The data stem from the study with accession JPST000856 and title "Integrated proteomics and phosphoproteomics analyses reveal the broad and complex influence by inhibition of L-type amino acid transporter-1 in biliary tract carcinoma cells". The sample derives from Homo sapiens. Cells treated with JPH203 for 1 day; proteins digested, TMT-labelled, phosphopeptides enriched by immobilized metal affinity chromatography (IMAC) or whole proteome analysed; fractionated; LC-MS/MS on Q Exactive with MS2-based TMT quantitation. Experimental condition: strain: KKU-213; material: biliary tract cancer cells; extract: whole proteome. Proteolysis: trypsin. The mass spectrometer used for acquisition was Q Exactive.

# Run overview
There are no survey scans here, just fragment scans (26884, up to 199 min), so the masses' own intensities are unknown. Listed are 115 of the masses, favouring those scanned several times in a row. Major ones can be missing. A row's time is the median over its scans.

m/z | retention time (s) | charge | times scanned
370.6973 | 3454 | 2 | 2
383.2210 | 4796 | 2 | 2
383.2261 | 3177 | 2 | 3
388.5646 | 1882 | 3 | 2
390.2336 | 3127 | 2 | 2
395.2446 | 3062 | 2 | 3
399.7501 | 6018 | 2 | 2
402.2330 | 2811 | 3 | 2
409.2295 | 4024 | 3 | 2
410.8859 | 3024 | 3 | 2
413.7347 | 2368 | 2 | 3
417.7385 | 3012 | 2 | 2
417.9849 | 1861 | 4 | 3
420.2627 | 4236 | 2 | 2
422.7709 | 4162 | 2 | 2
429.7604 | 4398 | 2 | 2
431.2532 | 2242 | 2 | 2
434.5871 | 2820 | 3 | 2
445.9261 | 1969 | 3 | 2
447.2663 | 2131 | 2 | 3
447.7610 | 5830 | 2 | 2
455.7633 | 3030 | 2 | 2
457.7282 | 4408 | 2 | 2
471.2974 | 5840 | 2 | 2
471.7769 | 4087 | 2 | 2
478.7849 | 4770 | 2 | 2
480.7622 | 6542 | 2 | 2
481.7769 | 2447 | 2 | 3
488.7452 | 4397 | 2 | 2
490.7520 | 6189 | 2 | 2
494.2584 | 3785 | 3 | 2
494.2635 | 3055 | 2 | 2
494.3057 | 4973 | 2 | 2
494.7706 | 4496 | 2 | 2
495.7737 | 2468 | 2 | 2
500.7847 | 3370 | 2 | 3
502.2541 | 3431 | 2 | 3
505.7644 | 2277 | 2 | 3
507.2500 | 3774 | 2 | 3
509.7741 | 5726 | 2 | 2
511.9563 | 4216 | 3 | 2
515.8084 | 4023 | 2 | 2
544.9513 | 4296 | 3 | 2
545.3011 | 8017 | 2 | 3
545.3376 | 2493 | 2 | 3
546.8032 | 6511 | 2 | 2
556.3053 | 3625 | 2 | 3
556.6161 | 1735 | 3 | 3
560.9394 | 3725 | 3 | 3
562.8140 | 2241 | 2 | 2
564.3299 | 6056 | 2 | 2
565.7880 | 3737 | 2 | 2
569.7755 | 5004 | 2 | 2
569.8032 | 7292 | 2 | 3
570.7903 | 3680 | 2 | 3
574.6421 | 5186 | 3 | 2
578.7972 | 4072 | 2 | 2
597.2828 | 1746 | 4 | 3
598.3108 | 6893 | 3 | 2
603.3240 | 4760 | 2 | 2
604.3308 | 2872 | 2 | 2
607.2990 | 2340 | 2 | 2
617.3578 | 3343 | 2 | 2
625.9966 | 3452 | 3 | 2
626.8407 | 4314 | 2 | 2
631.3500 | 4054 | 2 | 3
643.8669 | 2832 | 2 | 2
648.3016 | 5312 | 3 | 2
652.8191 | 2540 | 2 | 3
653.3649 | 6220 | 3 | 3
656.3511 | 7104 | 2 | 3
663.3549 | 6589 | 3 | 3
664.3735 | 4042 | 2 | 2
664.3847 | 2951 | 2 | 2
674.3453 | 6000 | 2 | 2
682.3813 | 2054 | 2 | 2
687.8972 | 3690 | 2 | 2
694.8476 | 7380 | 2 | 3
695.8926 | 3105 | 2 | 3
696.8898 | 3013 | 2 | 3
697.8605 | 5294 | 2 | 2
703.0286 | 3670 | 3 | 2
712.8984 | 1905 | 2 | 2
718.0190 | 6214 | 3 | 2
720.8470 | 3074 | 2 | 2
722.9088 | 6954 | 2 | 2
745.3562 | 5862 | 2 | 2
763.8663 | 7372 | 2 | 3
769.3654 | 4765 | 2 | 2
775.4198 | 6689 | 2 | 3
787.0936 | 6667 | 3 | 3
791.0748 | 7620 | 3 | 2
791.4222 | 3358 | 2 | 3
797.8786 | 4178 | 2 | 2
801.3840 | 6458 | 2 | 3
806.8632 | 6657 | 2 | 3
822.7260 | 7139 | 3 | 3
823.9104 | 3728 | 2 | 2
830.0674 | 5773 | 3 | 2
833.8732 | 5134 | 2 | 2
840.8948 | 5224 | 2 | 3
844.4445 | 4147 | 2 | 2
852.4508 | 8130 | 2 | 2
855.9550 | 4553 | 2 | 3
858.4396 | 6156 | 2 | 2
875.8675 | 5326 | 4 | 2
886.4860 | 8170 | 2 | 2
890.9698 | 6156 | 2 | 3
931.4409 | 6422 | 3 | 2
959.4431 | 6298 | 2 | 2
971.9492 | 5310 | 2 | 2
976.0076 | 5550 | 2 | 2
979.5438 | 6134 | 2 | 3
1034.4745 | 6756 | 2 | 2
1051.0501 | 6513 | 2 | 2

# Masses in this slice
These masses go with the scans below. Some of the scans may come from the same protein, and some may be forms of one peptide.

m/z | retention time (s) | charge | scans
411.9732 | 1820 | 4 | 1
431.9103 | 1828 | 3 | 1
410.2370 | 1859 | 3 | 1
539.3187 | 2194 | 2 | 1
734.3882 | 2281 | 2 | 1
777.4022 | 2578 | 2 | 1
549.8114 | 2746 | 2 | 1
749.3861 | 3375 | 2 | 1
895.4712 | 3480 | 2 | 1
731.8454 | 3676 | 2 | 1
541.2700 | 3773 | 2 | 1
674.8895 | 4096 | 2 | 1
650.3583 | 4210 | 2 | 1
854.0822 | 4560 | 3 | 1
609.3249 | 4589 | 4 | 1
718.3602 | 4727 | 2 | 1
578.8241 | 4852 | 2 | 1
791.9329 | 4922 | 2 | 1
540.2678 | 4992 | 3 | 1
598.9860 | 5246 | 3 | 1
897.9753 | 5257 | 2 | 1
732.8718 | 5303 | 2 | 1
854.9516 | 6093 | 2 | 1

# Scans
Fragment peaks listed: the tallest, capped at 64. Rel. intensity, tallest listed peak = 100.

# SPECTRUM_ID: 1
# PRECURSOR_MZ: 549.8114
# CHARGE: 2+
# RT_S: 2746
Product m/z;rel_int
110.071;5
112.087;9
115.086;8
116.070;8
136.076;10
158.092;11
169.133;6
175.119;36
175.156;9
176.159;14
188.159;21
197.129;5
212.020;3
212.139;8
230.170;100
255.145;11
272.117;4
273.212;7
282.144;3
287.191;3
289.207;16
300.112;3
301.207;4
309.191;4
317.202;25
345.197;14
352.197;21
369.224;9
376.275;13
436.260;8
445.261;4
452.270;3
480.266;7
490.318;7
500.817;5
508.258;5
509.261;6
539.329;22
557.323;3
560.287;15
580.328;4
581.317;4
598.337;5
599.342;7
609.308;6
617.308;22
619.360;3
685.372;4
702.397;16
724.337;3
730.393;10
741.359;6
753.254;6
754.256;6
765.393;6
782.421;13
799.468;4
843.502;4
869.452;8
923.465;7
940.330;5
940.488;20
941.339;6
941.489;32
Candidates:
- (tmt)-SQDGLPPR (confidence 95%)
From: Acyl-coenzyme A thioesterase 9, mitochondrial (ACOT9, Q9Y305)
Peak assignments: 175.119 = y1, 369.224 = y3, 539.329 = y5, 782.421 = y7, 317.202 = b1, 445.261 = b2, 560.287 = b3, 617.308 = b4, 730.393 = b5, 158.092 = y1-17, 255.145 = y2-17, 352.197 = y3-17, 765.393 = y7-17, 289.207 = a1, 702.397 = a5, 112.087 = R-17 immonium, 230.170 = whole tag

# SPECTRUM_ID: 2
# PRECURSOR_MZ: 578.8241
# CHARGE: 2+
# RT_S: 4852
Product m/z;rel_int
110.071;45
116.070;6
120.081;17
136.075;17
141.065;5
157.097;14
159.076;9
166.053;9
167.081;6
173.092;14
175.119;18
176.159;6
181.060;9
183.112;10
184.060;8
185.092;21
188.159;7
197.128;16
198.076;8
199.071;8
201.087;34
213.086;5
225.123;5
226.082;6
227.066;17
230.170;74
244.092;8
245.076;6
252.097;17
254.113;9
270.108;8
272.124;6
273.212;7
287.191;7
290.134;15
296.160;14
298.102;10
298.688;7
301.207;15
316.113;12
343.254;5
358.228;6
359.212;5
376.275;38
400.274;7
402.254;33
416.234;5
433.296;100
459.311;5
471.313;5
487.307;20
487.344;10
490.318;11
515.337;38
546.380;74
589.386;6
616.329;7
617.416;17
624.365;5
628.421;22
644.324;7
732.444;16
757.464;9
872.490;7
Candidates: no reliable match

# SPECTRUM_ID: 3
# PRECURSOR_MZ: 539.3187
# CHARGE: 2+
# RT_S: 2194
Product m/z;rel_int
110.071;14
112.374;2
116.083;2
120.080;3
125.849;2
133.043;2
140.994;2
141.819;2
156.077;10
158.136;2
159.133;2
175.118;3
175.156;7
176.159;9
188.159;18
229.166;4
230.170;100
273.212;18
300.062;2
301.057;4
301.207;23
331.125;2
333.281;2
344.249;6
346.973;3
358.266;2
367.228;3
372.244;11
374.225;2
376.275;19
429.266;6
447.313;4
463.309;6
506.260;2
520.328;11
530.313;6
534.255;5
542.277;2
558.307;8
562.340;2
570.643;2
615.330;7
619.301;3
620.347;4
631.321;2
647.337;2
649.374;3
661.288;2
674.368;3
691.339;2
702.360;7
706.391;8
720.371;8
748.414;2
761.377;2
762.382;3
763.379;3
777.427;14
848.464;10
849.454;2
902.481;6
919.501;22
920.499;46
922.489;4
Candidates:
- (tmt)-AAGEGSK(tmt) (confidence 99%)
From: Ribosome biogenesis protein BMS1 homolog (BMS1, Q14692)
Peak assignments: 376.275 = y1, 463.309 = y2, 520.328 = y3, 649.374 = y4, 706.391 = y5, 777.427 = y6, 301.207 = b1, 372.244 = b2, 429.266 = b3, 558.307 = b4, 615.330 = b5, 702.360 = b6, 358.266 = y1-18, 273.212 = a1, 344.249 = a2, 674.368 = a6, 530.313 = parent-18(2+), 331.125 = int(GEGS), 230.170 = whole tag

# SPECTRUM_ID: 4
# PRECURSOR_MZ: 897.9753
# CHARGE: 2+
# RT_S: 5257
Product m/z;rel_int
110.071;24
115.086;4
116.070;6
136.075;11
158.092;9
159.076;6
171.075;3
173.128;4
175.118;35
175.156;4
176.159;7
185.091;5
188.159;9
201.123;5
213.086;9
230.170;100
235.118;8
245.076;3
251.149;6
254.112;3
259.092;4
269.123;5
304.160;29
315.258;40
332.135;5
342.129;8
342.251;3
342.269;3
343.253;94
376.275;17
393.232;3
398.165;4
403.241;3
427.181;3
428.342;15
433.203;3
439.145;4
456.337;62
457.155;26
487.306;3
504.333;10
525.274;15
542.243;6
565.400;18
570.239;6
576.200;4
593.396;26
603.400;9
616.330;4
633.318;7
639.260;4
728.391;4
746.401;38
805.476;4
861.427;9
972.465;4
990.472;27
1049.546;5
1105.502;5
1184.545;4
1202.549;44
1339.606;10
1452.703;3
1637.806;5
Candidates:
- (tmt)-LIHPDEDISLEER (confidence 99%)
From: BUB3-interacting and GLEBS motif-containing protein ZNF207 (ZNF207, O43670)
Peak assignments: 175.118 = y1, 304.160 = y2, 433.203 = y3, 633.318 = y5, 746.401 = y6, 861.427 = y7, 990.472 = y8, 1105.502 = y9, 1202.549 = y10, 1339.606 = y11, 1452.703 = y12, 343.253 = b1, 456.337 = b2, 593.396 = b3, 805.476 = b5, 1049.546 = b7, 525.274 = b7(2+), 158.092 = y1-17, 728.391 = y6-18, 972.465 = y8-18, 1184.545 = y10-18, 616.330 = b9-18(2+), 315.258 = a1, 428.342 = a2, 565.400 = a3, 173.128 = int(IS-28), 185.091 = int(PD-28), 201.123 = int(IS), 213.086 = int(PD), 235.118 = int(HP), 245.076 = int(DE), 251.149 = int(IH), 259.092 = int(EE), 342.129 = int(PDE), 457.155 = int(PDED), 570.239 = int(PDEDI), 110.071 = H immonium, 230.170 = whole tag

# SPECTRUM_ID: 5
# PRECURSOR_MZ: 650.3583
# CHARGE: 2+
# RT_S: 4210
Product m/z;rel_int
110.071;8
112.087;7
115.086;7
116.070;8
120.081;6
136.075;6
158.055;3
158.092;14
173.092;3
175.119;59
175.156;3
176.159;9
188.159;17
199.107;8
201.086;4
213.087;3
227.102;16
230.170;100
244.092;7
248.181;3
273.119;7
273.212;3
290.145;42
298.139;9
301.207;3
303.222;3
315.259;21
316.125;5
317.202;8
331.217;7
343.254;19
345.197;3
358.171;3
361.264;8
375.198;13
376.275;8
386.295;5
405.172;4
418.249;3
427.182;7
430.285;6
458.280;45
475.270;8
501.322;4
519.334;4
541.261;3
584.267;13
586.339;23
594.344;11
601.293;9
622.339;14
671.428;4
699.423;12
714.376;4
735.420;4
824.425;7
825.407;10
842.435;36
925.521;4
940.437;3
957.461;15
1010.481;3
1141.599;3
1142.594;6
Candidates:
- (tmt)-IN(deam)QLPEAER (confidence 99%)
From: Transmembrane protein 126A (TMEM126A, Q9H061)
Peak assignments: 175.119 = y1, 375.198 = y3, 601.293 = y5, 714.376 = y6, 842.435 = y7, 957.461 = y8, 343.254 = b1, 458.280 = b2, 586.339 = b3, 699.423 = b4, 925.521 = b6, 158.092 = y1-17, 358.171 = y3-17, 584.267 = y5-17, 824.425 = y7-18, 825.407 = y7-17, 940.437 = y8-17, 315.259 = a1, 430.285 = a2, 671.428 = a4, 173.092 = int(EA-28), 199.107 = int(PE-28), 201.086 = int(EA), 227.102 = int(PE), 244.092 = int(N(deam)Q), 298.139 = int(PEA), 427.182 = int(PEAE), 112.087 = R-17 immonium, 230.170 = whole tag

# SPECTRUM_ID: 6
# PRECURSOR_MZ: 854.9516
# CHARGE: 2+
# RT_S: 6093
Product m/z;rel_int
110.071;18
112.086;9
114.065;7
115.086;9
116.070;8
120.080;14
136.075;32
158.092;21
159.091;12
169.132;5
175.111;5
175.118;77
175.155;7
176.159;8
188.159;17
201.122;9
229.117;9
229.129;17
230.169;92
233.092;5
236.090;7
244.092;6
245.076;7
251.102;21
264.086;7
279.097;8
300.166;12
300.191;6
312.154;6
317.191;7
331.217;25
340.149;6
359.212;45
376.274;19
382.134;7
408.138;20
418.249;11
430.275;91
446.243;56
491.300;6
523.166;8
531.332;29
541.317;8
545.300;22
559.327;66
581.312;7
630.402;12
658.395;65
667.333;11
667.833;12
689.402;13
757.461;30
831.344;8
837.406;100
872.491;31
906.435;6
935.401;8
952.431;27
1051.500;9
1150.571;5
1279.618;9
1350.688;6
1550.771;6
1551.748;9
Candidates:
- (tmt)-ESLVVN(deam)YEDLAAR (confidence 99%)
From: DNA replication licensing factor MCM2 (MCM2, P49736)
Peak assignments: 175.118 = y1, 317.191 = y3, 430.275 = y4, 545.300 = y5, 837.406 = y7, 952.431 = y8, 1051.500 = y9, 1150.571 = y10, 1350.688 = y12, 359.212 = b1, 446.243 = b2, 559.327 = b3, 658.395 = b4, 757.461 = b5, 872.491 = b6, 1279.618 = b9, 158.092 = y1-17, 229.129 = y2-17, 300.166 = y3-17, 935.401 = y8-17, 667.333 = y12-17(2+), 541.317 = b3-18, 331.217 = a1, 418.249 = a2, 531.332 = a3, 630.402 = a4, 201.122 = int(SL), 229.117 = int(DL), 245.076 = int(ED), 251.102 = int(N(deam)Y-28), 279.097 = int(N(deam)Y), 300.191 = int(SLV), 408.138 = int(N(deam)YE), 523.166 = int(N(deam)YED), 112.086 = R-17 immonium, 136.075 = Y immonium, 230.169 = whole tag, 667.833 = y12-17(2+)+i

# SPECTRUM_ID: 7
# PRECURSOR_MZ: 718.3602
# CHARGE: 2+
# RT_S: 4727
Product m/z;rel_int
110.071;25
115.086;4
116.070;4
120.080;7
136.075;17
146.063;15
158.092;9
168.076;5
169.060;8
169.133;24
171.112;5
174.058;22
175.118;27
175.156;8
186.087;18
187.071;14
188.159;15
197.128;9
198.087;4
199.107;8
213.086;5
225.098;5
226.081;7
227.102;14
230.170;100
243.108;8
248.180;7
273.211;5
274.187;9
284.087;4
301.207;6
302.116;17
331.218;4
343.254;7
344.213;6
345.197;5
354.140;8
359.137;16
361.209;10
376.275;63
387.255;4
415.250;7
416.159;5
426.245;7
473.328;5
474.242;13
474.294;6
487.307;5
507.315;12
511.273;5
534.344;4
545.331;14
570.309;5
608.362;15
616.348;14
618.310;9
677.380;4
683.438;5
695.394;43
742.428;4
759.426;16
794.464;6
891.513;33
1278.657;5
Candidates:
- (ac)-MQGGEPVSTMK(tmt) (confidence 99%)
From: Oxysterol-binding protein-related protein 11 (OSBPL11, Q9BXB4)
Peak assignments: 376.275 = y1, 507.315 = y2, 608.362 = y3, 695.394 = y4, 794.464 = y5, 891.513 = y6, 174.058 = b1, 302.116 = b2, 359.137 = b3, 416.159 = b4, 677.380 = y4-18, 146.063 = a1, 243.108 = int(QGG), 230.170 = whole tag

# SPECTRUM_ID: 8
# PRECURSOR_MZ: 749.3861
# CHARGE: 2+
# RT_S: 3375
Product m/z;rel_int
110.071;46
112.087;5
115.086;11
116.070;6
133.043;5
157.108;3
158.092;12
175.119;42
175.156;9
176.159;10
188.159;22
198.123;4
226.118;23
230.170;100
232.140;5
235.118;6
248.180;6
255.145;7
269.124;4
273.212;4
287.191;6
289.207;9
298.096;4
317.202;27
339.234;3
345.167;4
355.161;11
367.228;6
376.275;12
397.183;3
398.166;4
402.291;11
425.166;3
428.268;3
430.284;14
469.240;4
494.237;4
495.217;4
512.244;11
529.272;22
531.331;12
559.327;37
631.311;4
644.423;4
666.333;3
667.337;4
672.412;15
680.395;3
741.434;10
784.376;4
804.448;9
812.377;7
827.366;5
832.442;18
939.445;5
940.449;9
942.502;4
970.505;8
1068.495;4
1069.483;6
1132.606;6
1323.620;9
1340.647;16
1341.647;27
Candidates:
- (tmt)-SLEIC(cam)HPQER (confidence 99%)
From: Acyl-coenzyme A thioesterase 9, mitochondrial (ACOT9, Q9Y305)
Peak assignments: 175.119 = y1, 529.272 = y4, 666.333 = y5, 939.445 = y7, 1068.495 = y8, 317.202 = b1, 430.284 = b2, 559.327 = b3, 672.412 = b4, 832.442 = b5, 157.108 = y1-18, 158.092 = y1-17, 512.244 = y4-17, 289.207 = a1, 402.291 = a2, 531.331 = a3, 804.448 = a5, 355.161 = int(PQE), 110.071 = H immonium, 112.087 = R-17 immonium, 133.043 = C(cam) immonium, 230.170 = whole tag

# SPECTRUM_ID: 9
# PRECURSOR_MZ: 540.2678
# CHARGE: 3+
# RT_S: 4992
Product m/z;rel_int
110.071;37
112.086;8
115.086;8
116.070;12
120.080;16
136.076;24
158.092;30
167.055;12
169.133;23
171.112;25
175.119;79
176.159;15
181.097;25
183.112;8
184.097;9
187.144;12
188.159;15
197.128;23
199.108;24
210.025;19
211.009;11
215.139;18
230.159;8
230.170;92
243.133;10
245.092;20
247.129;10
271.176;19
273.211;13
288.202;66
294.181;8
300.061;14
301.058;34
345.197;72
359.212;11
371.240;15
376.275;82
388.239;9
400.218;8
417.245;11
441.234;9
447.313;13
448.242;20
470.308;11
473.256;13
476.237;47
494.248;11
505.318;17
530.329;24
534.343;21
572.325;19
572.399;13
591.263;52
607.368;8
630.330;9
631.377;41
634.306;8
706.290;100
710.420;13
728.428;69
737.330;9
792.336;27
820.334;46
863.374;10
Candidates:
- (tmt)-DMN(deam)DNAPTIEIR (confidence 99%)
From: Protocadherin-1 (PCDH1, Q08174)
Peak assignments: 175.119 = y1, 288.202 = y2, 417.245 = y3, 530.329 = y4, 631.377 = y5, 728.428 = y6, 345.197 = b1, 476.237 = b2, 591.263 = b3, 706.290 = b4, 820.334 = b5, 158.092 = y1-17, 271.176 = y2-17, 400.218 = y3-17, 710.420 = y6-18, 448.242 = a2, 792.336 = a5, 171.112 = int(PT-28), 181.097 = int(PT-18), 187.144 = int(TI-28), 197.128 = int(TI-18), 199.108 = int(PT), 215.139 = int(TI), 243.133 = int(IE), 441.234 = int(PTIE), 112.086 = R-17 immonium, 230.170 = whole tag

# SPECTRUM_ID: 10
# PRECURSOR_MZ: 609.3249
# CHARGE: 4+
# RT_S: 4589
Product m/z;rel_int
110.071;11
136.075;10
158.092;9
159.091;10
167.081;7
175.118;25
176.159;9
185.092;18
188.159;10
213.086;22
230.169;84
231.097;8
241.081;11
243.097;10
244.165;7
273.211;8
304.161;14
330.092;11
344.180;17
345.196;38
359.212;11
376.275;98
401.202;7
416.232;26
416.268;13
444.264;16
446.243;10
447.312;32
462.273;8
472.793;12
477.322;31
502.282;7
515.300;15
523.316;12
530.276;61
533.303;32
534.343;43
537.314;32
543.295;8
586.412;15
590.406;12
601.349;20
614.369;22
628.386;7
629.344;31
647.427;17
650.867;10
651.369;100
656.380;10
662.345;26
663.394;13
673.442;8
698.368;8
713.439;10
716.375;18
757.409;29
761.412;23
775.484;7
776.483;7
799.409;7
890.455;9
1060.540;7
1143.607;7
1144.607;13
Candidates:
- (tmt)-EVK(tmt)EEIDPDEEESAK(tmt) (confidence 99%)
From: Ribosome biogenesis protein BMS1 homolog (BMS1, Q14692)
Peak assignments: 376.275 = y1, 447.312 = y2, 534.343 = y3, 359.212 = b1, 472.793 = b4(2+), 537.314 = b5(2+), 651.369 = b7(2+), 757.409 = b9(2+), 230.169 = whole tag

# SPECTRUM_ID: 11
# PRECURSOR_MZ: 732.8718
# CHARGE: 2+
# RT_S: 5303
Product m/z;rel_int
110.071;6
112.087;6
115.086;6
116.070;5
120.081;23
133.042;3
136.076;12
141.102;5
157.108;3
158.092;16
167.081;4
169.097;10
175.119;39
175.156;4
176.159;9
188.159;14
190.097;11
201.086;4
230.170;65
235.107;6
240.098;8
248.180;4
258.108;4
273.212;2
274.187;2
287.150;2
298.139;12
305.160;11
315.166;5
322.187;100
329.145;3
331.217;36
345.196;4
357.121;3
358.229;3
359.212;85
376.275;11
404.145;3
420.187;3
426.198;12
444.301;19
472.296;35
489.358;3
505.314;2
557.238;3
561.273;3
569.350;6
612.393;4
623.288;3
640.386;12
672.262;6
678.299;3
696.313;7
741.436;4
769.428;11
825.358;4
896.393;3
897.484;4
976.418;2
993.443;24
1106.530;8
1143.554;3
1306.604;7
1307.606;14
Candidates:
- (tmt)-EIPAEQMDFR (confidence 99%)
From: Myosin light chain kinase, smooth muscle (MYLK, Q15746)
Peak assignments: 175.119 = y1, 322.187 = y2, 696.313 = y5, 825.358 = y6, 896.393 = y7, 993.443 = y8, 1106.530 = y9, 359.212 = b1, 472.296 = b2, 569.350 = b3, 640.386 = b4, 769.428 = b5, 897.484 = b6, 1143.554 = b8, 157.108 = y1-18, 158.092 = y1-17, 305.160 = y2-17, 420.187 = y3-17, 678.299 = y5-18, 976.418 = y8-17, 331.217 = a1, 444.301 = a2, 612.393 = a4, 741.436 = a5, 141.102 = int(PA-28), 169.097 = int(PA), 201.086 = int(AE), 240.098 = int(EQ-18), 258.108 = int(EQ), 298.139 = int(PAE), 329.145 = int(AEQ), 426.198 = int(PAEQ), 557.238 = int(PAEQM), 672.262 = int(PAEQMD), 112.087 = R-17 immonium, 120.081 = F immonium, 230.170 = whole tag

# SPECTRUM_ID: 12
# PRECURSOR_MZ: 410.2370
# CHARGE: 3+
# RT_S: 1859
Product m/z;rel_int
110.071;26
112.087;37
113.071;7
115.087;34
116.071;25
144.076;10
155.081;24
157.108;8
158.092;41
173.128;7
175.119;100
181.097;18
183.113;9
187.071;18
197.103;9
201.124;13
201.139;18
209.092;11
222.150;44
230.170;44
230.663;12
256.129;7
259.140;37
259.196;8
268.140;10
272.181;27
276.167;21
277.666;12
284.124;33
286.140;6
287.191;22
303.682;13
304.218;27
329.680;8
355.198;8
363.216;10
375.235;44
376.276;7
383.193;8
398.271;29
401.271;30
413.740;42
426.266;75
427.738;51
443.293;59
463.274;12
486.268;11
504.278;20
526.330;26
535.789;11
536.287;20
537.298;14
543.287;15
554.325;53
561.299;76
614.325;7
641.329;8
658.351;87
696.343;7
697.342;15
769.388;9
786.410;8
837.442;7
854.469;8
Candidates:
- (tmt)-GRQPGEVTR (confidence 99%)
From: Tripartite motif-containing protein 26 (TRIM26, Q12899)
Peak assignments: 175.119 = y1, 276.167 = y2, 375.235 = y3, 504.278 = y4, 561.299 = y5, 658.351 = y6, 329.680 = y6(2+), 786.410 = y7, 287.191 = b1, 443.293 = b2, 222.150 = b2(2+), 363.216 = b5(2+), 854.469 = b6, 427.738 = b6(2+), 157.108 = y1-18, 158.092 = y1-17, 259.140 = y2-17, 486.268 = y4-18, 543.287 = y5-18, 641.329 = y6-17, 769.388 = y7-17, 426.266 = b2-17, 554.325 = b3-17, 277.666 = b3-17(2+), 837.442 = b6-17, 259.196 = a1, 155.081 = int(PG), 173.128 = int(VT-28), 183.113 = int(VT-18), 187.071 = int(GE), 201.124 = int(VT), 284.124 = int(PGE), 286.140 = int(GEV), 383.193 = int(PGEV), 112.087 = R-17 immonium, 230.170 = whole tag

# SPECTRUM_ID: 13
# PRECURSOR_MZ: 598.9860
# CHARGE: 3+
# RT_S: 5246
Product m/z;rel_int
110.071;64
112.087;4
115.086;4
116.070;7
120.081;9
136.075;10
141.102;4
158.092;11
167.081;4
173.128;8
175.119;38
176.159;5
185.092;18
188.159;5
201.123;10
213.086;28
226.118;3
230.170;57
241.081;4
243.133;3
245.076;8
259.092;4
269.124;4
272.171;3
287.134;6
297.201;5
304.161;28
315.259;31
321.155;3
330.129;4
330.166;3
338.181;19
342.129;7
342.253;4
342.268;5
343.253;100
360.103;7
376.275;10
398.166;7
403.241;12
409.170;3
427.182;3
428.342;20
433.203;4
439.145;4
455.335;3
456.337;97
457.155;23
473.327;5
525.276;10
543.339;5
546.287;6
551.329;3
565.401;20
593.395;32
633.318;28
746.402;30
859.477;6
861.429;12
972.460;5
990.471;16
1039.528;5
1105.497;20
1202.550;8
Same neutral mass as scan 4, in a different charge state and at about the same time. Shared peaks include scan 4's y2, y3, y5, y6, y7, y8, y9 and y10.
Candidates:
- (tmt)-LIHPDEDISLEER (confidence 99%)
From: BUB3-interacting and GLEBS motif-containing protein ZNF207 (ZNF207, O43670)
Peak assignments: 175.119 = y1, 304.161 = y2, 433.203 = y3, 546.287 = y4, 633.318 = y5, 746.402 = y6, 861.429 = y7, 990.471 = y8, 1105.497 = y9, 1202.550 = y10, 343.253 = b1, 456.337 = b2, 593.395 = b3, 297.201 = b3(2+), 403.241 = b5(2+), 525.276 = b7(2+), 158.092 = y1-17, 287.134 = y2-17, 972.460 = y8-18, 315.259 = a1, 428.342 = a2, 565.401 = a3, 173.128 = int(IS-28), 185.092 = int(PD-28), 201.123 = int(IS), 213.086 = int(PD), 241.081 = int(EE-18), 243.133 = int(LE), 245.076 = int(DE), 259.092 = int(EE), 330.166 = int(SLE), 342.129 = int(PDE), 360.103 = int(DED), 457.155 = int(PDED), 110.071 = H immonium, 112.087 = R-17 immonium, 230.170 = whole tag

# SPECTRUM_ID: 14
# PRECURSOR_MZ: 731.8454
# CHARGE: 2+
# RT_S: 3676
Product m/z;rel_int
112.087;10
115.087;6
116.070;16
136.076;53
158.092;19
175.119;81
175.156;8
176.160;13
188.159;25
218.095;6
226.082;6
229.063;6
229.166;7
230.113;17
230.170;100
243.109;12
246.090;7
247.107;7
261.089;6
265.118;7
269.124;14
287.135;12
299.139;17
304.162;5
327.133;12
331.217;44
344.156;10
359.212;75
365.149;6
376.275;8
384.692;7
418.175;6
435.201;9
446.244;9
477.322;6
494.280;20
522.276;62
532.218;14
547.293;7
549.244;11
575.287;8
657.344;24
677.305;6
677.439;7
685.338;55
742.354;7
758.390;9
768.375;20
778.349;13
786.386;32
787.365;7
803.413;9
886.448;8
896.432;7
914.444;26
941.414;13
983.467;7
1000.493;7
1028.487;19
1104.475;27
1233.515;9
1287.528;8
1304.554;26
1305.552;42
Candidates:
- (tmt)-EYYTQNMER (confidence 99%)
From: Pre-mRNA-splicing factor RBM22 (RBM22, Q9NW64)
Peak assignments: 175.119 = y1, 304.162 = y2, 435.201 = y3, 549.244 = y4, 677.305 = y5, 778.349 = y6, 941.414 = y7, 1104.475 = y8, 359.212 = b1, 522.276 = b2, 685.338 = b3, 786.386 = b4, 914.444 = b5, 1028.487 = b6, 158.092 = y1-17, 287.135 = y2-17, 418.175 = y3-17, 532.218 = y4-17, 768.375 = b4-18, 896.432 = b5-18, 331.217 = a1, 494.280 = a2, 657.344 = a3, 758.390 = a4, 886.448 = a5, 1000.493 = a6, 218.095 = int(NM-28), 230.113 = int(TQ), 243.109 = int(QN), 246.090 = int(NM), 247.107 = int(YT-18), 261.089 = int(ME), 265.118 = int(YT), 299.139 = int(YY-28), 327.133 = int(YY), 344.156 = int(TQN), 112.087 = R-17 immonium, 136.076 = Y immonium, 230.170 = whole tag

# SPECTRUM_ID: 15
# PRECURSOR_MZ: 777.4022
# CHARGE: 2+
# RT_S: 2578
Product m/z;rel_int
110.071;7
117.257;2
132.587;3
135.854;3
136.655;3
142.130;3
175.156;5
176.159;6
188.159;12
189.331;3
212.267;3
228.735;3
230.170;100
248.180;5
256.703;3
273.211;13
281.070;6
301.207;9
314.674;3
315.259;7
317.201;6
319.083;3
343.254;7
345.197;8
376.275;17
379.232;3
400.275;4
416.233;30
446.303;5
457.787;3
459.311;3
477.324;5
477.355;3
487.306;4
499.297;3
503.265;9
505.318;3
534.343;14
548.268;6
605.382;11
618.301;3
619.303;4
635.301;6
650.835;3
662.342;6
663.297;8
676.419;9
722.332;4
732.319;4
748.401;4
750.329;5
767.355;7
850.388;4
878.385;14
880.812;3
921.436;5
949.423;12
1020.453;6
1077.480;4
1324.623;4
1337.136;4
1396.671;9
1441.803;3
Candidates:
- (tmt)-ADSC(cam)SQAAGTK(tmt) (confidence 99%)
From: Splicing factor, arginine/serine-rich 19 (SCAF1, Q9H7N4)
Peak assignments: 376.275 = y1, 477.324 = y2, 534.343 = y3, 605.382 = y4, 676.419 = y5, 301.207 = b1, 416.233 = b2, 503.265 = b3, 663.297 = b4, 750.329 = b5, 878.385 = b6, 949.423 = b7, 1020.453 = b8, 1077.480 = b9, 459.311 = y2-18, 618.301 = y10-18(2+), 732.319 = b5-18, 273.211 = a1, 635.301 = a4, 722.332 = a5, 850.388 = a6, 230.170 = whole tag

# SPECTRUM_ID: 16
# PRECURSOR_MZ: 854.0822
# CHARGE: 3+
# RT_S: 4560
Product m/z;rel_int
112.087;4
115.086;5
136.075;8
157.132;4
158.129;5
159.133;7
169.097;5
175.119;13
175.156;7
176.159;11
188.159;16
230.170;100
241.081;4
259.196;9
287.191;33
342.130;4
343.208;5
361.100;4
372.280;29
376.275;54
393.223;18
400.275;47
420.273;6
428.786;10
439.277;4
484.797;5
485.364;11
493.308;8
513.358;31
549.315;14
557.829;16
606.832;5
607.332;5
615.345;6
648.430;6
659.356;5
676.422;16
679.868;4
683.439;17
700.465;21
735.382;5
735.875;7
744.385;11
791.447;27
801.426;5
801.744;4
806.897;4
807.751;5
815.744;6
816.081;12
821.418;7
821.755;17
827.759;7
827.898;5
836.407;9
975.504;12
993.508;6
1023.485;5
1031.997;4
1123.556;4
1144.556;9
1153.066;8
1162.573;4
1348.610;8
Candidates:
- (tmt)-GLLYDS(ph)DEEDEERPARK(tmt) (confidence 99%)
From: DNA replication licensing factor MCM2 (MCM2, P49736)
Peak assignments: 376.275 = y1, 700.465 = y4, 428.786 = y5(2+), 493.308 = y6(2+), 557.829 = y7(2+), 615.345 = y8(2+), 679.868 = y9(2+), 744.385 = y10(2+), 287.191 = b1, 400.275 = b2, 513.358 = b3, 676.422 = b4, 791.447 = b5, 683.439 = y4-17, 420.273 = y5-17(2+), 484.797 = y6-17(2+), 549.315 = y7-17(2+), 606.832 = y8-17(2+), 735.382 = y10-18(2+), 735.875 = y10-17(2+), 836.407 = y12-98(2+), 1031.997 = y15-98(2+), 975.504 = b7-98, 1348.610 = b10-98, 259.196 = a1, 372.280 = a2, 485.364 = a3, 648.430 = a4, 821.418 = parent-98(3+), 169.097 = int(PA), 112.087 = R-17 immonium, 136.075 = Y immonium, 230.170 = whole tag, 607.332 = y8-17(2+)+i, 821.755 = parent-98(3+)+i

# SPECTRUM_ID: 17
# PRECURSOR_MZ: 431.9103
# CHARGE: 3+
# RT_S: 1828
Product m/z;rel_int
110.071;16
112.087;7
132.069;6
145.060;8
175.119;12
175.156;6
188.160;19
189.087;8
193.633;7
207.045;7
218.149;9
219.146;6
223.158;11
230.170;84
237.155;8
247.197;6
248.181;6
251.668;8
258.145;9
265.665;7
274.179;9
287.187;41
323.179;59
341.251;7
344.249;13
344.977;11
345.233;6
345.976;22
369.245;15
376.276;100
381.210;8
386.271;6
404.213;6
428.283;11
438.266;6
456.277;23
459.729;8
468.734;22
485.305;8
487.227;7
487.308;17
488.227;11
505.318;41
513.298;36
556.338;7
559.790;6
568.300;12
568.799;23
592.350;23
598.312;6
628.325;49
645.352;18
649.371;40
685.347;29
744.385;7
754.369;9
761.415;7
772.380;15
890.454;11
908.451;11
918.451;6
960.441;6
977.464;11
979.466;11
Candidates:
- (tmt)-RSGDGSEK(tmt) (confidence 99%)
From: Splicing factor, arginine/serine-rich 19 (SCAF1, Q9H7N4)
Peak assignments: 376.276 = y1, 505.318 = y2, 592.350 = y3, 649.371 = y4, 908.451 = y7, 386.271 = b1, 237.155 = b2(2+), 265.665 = b3(2+), 645.352 = b4, 323.179 = b4(2+), 918.451 = b7, 459.729 = b7(2+), 487.308 = y2-18, 456.277 = b2-17, 513.298 = b3-17, 628.325 = b4-17, 685.347 = b5-17, 772.380 = b6-17, 890.454 = a7, 145.060 = int(SG), 112.087 = R-17 immonium, 230.170 = whole tag

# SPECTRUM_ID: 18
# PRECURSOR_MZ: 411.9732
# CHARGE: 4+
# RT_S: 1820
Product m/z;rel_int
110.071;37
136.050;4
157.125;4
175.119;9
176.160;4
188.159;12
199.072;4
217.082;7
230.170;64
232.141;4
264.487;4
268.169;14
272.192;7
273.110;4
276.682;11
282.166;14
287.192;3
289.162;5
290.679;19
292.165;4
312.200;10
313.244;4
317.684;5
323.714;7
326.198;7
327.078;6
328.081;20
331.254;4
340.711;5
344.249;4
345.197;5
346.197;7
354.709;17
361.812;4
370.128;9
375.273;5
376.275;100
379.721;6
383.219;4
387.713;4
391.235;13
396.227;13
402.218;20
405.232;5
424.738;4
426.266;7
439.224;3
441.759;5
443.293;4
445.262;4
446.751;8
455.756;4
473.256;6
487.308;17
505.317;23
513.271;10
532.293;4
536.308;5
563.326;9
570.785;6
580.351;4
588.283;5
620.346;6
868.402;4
Candidates:
- (tmt)-RGHAGTTDN(deam)EK(tmt) (confidence 99%)
From: Myosin light chain kinase, smooth muscle (MYLK, Q15746)
Peak assignments: 376.275 = y1, 505.317 = y2, 620.346 = y3, 443.293 = b2, 580.351 = b3, 290.679 = b3(2+), 326.198 = b4(2+), 354.709 = b5(2+), 405.232 = b6(2+), 455.756 = b7(2+), 513.271 = b8(2+), 570.785 = b9(2+), 487.308 = y2-18, 426.266 = b2-17, 563.326 = b3-17, 282.166 = b3-17(2+), 317.684 = b4-17(2+), 346.197 = b5-17(2+), 396.227 = b6-18(2+), 446.751 = b7-18(2+), 199.072 = int(TD-18), 217.082 = int(TD), 110.071 = H immonium, 230.170 = whole tag

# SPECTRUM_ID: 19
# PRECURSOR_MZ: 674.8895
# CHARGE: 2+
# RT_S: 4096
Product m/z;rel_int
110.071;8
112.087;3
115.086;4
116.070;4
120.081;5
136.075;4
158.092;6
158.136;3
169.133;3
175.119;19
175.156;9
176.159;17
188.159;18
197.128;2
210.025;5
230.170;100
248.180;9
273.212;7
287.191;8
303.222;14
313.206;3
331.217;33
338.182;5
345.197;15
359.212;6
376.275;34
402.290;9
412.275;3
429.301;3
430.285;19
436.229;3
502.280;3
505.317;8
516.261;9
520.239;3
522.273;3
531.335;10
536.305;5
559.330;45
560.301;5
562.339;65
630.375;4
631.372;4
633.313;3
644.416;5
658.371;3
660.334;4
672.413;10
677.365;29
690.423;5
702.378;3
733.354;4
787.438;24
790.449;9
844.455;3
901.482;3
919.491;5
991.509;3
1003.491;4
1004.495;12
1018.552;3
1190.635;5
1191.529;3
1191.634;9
Candidates:
- (tmt)-TVEIN(deam)GEK(tmt) (confidence 99%)
From: Ras-related protein Rab-35 (RAB35, Q15286) (or a close relative)
Peak assignments: 376.275 = y1, 505.317 = y2, 562.339 = y3, 677.365 = y4, 790.449 = y5, 919.491 = y6, 1018.552 = y7, 331.217 = b1, 430.285 = b2, 559.330 = b3, 672.413 = b4, 787.438 = b5, 844.455 = b6, 660.334 = y4-17, 901.482 = y6-18, 412.275 = b2-18, 303.222 = a1, 402.290 = a2, 531.335 = a3, 644.416 = a4, 230.170 = whole tag

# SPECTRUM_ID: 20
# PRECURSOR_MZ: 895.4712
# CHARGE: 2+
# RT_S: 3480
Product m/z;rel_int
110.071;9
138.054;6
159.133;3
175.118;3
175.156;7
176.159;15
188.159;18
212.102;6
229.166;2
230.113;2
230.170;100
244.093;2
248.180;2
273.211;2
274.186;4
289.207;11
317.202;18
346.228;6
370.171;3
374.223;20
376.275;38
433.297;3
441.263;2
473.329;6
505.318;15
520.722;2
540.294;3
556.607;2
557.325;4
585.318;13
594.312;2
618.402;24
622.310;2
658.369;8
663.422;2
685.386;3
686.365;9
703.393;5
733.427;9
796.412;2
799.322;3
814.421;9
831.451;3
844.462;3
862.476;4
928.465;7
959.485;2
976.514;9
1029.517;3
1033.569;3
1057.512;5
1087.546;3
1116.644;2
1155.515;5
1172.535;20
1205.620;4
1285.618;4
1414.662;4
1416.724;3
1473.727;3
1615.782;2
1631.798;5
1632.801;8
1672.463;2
Candidates:
- (tmt)-SGPNTQNEDIEK(tmt) (confidence 99%)
From: Ribosome biogenesis protein BMS1 homolog (BMS1, Q14692)
Peak assignments: 376.275 = y1, 505.318 = y2, 618.402 = y3, 733.427 = y4, 862.476 = y5, 976.514 = y6, 1205.620 = y8, 1416.724 = y10, 1473.727 = y11, 317.202 = b1, 374.223 = b2, 585.318 = b4, 686.365 = b5, 814.421 = b6, 928.465 = b7, 1057.512 = b8, 1172.535 = b9, 1285.618 = b10, 1414.662 = b11, 844.462 = y5-18, 959.485 = y6-17, 1087.546 = y7-17, 594.312 = y8-18(2+), 796.412 = b6-18, 1155.515 = b9-17, 289.207 = a1, 346.228 = a2, 557.325 = a4, 658.369 = a5, 1029.517 = a8, 212.102 = int(PN), 230.113 = int(TQ), 244.093 = int(NE), 370.171 = int(GPNT), 230.170 = whole tag

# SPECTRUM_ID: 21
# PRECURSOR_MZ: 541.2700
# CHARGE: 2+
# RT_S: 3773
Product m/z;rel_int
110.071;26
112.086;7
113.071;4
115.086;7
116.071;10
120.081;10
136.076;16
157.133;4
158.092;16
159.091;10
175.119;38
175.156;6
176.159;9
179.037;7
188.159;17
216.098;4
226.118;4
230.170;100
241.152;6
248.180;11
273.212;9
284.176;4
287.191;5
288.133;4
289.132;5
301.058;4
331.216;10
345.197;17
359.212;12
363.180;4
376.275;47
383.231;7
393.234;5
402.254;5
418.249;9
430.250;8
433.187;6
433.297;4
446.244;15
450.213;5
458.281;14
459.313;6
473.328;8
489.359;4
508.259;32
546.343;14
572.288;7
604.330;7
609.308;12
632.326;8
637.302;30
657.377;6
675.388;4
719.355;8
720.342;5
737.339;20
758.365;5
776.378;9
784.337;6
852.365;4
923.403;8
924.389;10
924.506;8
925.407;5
Candidates:
- (tmt)-DTWSGMR (confidence 99%)
From: Ribosome biogenesis protein BMS1 homolog (BMS1, Q14692)
Peak assignments: 175.119 = y1, 363.180 = y3, 450.213 = y4, 737.339 = y6, 345.197 = b1, 446.244 = b2, 632.326 = b3, 719.355 = b4, 776.378 = b5, 158.092 = y1-17, 289.132 = y2-17, 433.187 = y4-17, 758.365 = b5-18, 418.249 = a2, 604.330 = a3, 112.086 = R-17 immonium, 159.091 = W immonium, 230.170 = whole tag

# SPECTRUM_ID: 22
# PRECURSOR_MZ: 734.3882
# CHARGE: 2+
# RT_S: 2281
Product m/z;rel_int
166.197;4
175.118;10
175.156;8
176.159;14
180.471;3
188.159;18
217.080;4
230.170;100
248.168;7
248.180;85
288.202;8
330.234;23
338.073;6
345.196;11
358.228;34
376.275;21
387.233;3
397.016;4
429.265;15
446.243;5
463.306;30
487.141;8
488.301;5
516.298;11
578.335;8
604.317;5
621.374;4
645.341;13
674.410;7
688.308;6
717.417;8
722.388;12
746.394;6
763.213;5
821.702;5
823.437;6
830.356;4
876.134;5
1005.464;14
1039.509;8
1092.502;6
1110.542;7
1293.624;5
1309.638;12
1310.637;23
Candidates:
- (tmt)-QASETGSDSK(tmt) (confidence 99%)
From: Protocadherin-1 (PCDH1, Q08174)
Peak assignments: 376.275 = y1, 463.306 = y2, 578.335 = y3, 722.388 = y5, 823.437 = y6, 1039.509 = y8, 1110.542 = y9, 358.228 = b1, 429.265 = b2, 516.298 = b3, 645.341 = b4, 746.394 = b5, 1005.464 = b8, 1092.502 = b9, 330.234 = a1, 488.301 = a3, 230.170 = whole tag

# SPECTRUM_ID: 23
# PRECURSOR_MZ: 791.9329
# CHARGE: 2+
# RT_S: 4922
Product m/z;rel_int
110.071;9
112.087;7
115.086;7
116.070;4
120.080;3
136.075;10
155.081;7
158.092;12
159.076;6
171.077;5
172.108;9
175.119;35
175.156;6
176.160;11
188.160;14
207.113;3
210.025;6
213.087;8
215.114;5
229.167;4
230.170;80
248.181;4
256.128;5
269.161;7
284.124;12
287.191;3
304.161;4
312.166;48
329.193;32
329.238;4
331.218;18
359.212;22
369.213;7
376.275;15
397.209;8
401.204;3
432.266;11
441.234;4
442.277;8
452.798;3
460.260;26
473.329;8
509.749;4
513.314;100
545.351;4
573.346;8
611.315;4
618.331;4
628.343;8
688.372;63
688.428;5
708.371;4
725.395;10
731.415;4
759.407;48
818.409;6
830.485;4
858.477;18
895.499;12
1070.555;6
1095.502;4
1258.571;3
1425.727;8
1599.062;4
Candidates:
- (tmt)-ETIDAVPN(deam)AIPGR (confidence 99%)
From: BUB3-interacting and GLEBS motif-containing protein ZNF207 (ZNF207, O43670)
Peak assignments: 175.119 = y1, 329.193 = y3, 442.277 = y4, 513.314 = y5, 628.343 = y6, 725.395 = y7, 895.499 = y9, 359.212 = b1, 460.260 = b2, 573.346 = b3, 688.372 = b4, 759.407 = b5, 858.477 = b6, 1070.555 = b8, 158.092 = y1-17, 215.114 = y2-17, 312.166 = y3-17, 611.315 = y6-17, 708.371 = y7-17, 331.218 = a1, 432.266 = a2, 545.351 = a3, 731.415 = a5, 830.485 = a6, 155.081 = int(PG), 213.087 = int(PN(deam)), 284.124 = int(PN(deam)A), 397.209 = int(PN(deam)AI), 401.204 = int(TIDA), 112.087 = R-17 immonium, 230.170 = whole tag

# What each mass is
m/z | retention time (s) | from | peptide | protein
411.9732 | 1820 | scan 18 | (tmt)-RGHAGTTDN(deam)EK(tmt) | MYLK
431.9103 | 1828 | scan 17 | (tmt)-RSGDGSEK(tmt) | SCAF1
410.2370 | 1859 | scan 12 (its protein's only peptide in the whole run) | (tmt)-GRQPGEVTR | TRIM26 (rests on one peptide)
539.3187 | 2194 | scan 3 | (tmt)-AAGEGSK(tmt) | BMS1
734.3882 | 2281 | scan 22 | (tmt)-QASETGSDSK(tmt) | PCDH1
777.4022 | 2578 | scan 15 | (tmt)-ADSC(cam)SQAAGTK(tmt) | SCAF1
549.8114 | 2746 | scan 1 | (tmt)-SQDGLPPR | ACOT9
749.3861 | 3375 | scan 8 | (tmt)-SLEIC(cam)HPQER | ACOT9
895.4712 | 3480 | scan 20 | (tmt)-SGPNTQNEDIEK(tmt) | BMS1
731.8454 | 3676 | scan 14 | (tmt)-EYYTQNMER | RBM22
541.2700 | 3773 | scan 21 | (tmt)-DTWSGMR | BMS1
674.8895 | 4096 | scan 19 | (tmt)-TVEIN(deam)GEK(tmt) | RAB35 (or a close relative)
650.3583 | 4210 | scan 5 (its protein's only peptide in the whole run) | (tmt)-IN(deam)QLPEAER | TMEM126A (rests on one peptide)
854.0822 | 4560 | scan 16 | (tmt)-GLLYDS(ph)DEEDEERPARK(tmt) | MCM2
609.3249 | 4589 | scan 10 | (tmt)-EVK(tmt)EEIDPDEEESAK(tmt) | BMS1
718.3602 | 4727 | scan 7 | (ac)-MQGGEPVSTMK(tmt) | OSBPL11
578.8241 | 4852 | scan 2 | no label | -
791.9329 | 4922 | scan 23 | (tmt)-ETIDAVPN(deam)AIPGR | ZNF207
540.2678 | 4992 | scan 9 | (tmt)-DMN(deam)DNAPTIEIR | PCDH1
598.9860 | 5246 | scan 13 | (tmt)-LIHPDEDISLEER | ZNF207
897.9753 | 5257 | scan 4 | (tmt)-LIHPDEDISLEER | ZNF207
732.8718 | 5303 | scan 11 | (tmt)-EIPAEQMDFR | MYLK
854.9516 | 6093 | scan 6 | (tmt)-ESLVVN(deam)YEDLAAR | MCM2

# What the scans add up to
- Scans 1 and 8: 2 peptides of Acyl-coenzyme A thioesterase 9, mitochondrial (ACOT9, Q9Y305). These scans cover residues 74-81 and 295-304 of its 439 residues.
- Scans 3, 10, 20 and 21: 4 peptides of Ribosome biogenesis protein BMS1 homolog (BMS1, Q14692). These scans cover residues 542-548, 796-822 and 1124-1130 of its 1282 residues.
- Scans 4, 13 and 23: 2 peptides of BUB3-interacting and GLEBS motif-containing protein ZNF207 (ZNF207, O43670). These scans cover residues 60-72 and 363-375 of its 478 residues.
- Scans 6 and 16: 2 peptides of DNA replication licensing factor MCM2 (MCM2, P49736). These scans cover residues 134-150 and 228-240 of its 904 residues.
- Scans 9 and 22: 2 peptides of Protocadherin-1 (PCDH1, Q08174). These scans cover residues 379-390 and 444-453 of its 1060 residues.
- Scans 11 and 18: 2 peptides of Myosin light chain kinase, smooth muscle (MYLK, Q15746). These scans cover residues 917-926 and 1079-1089 of its 1914 residues.
- Scans 15 and 17: 2 peptides of Splicing factor, arginine/serine-rich 19 (SCAF1, Q9H7N4). These scans cover residues 654-661 and 947-957 of its 1312 residues.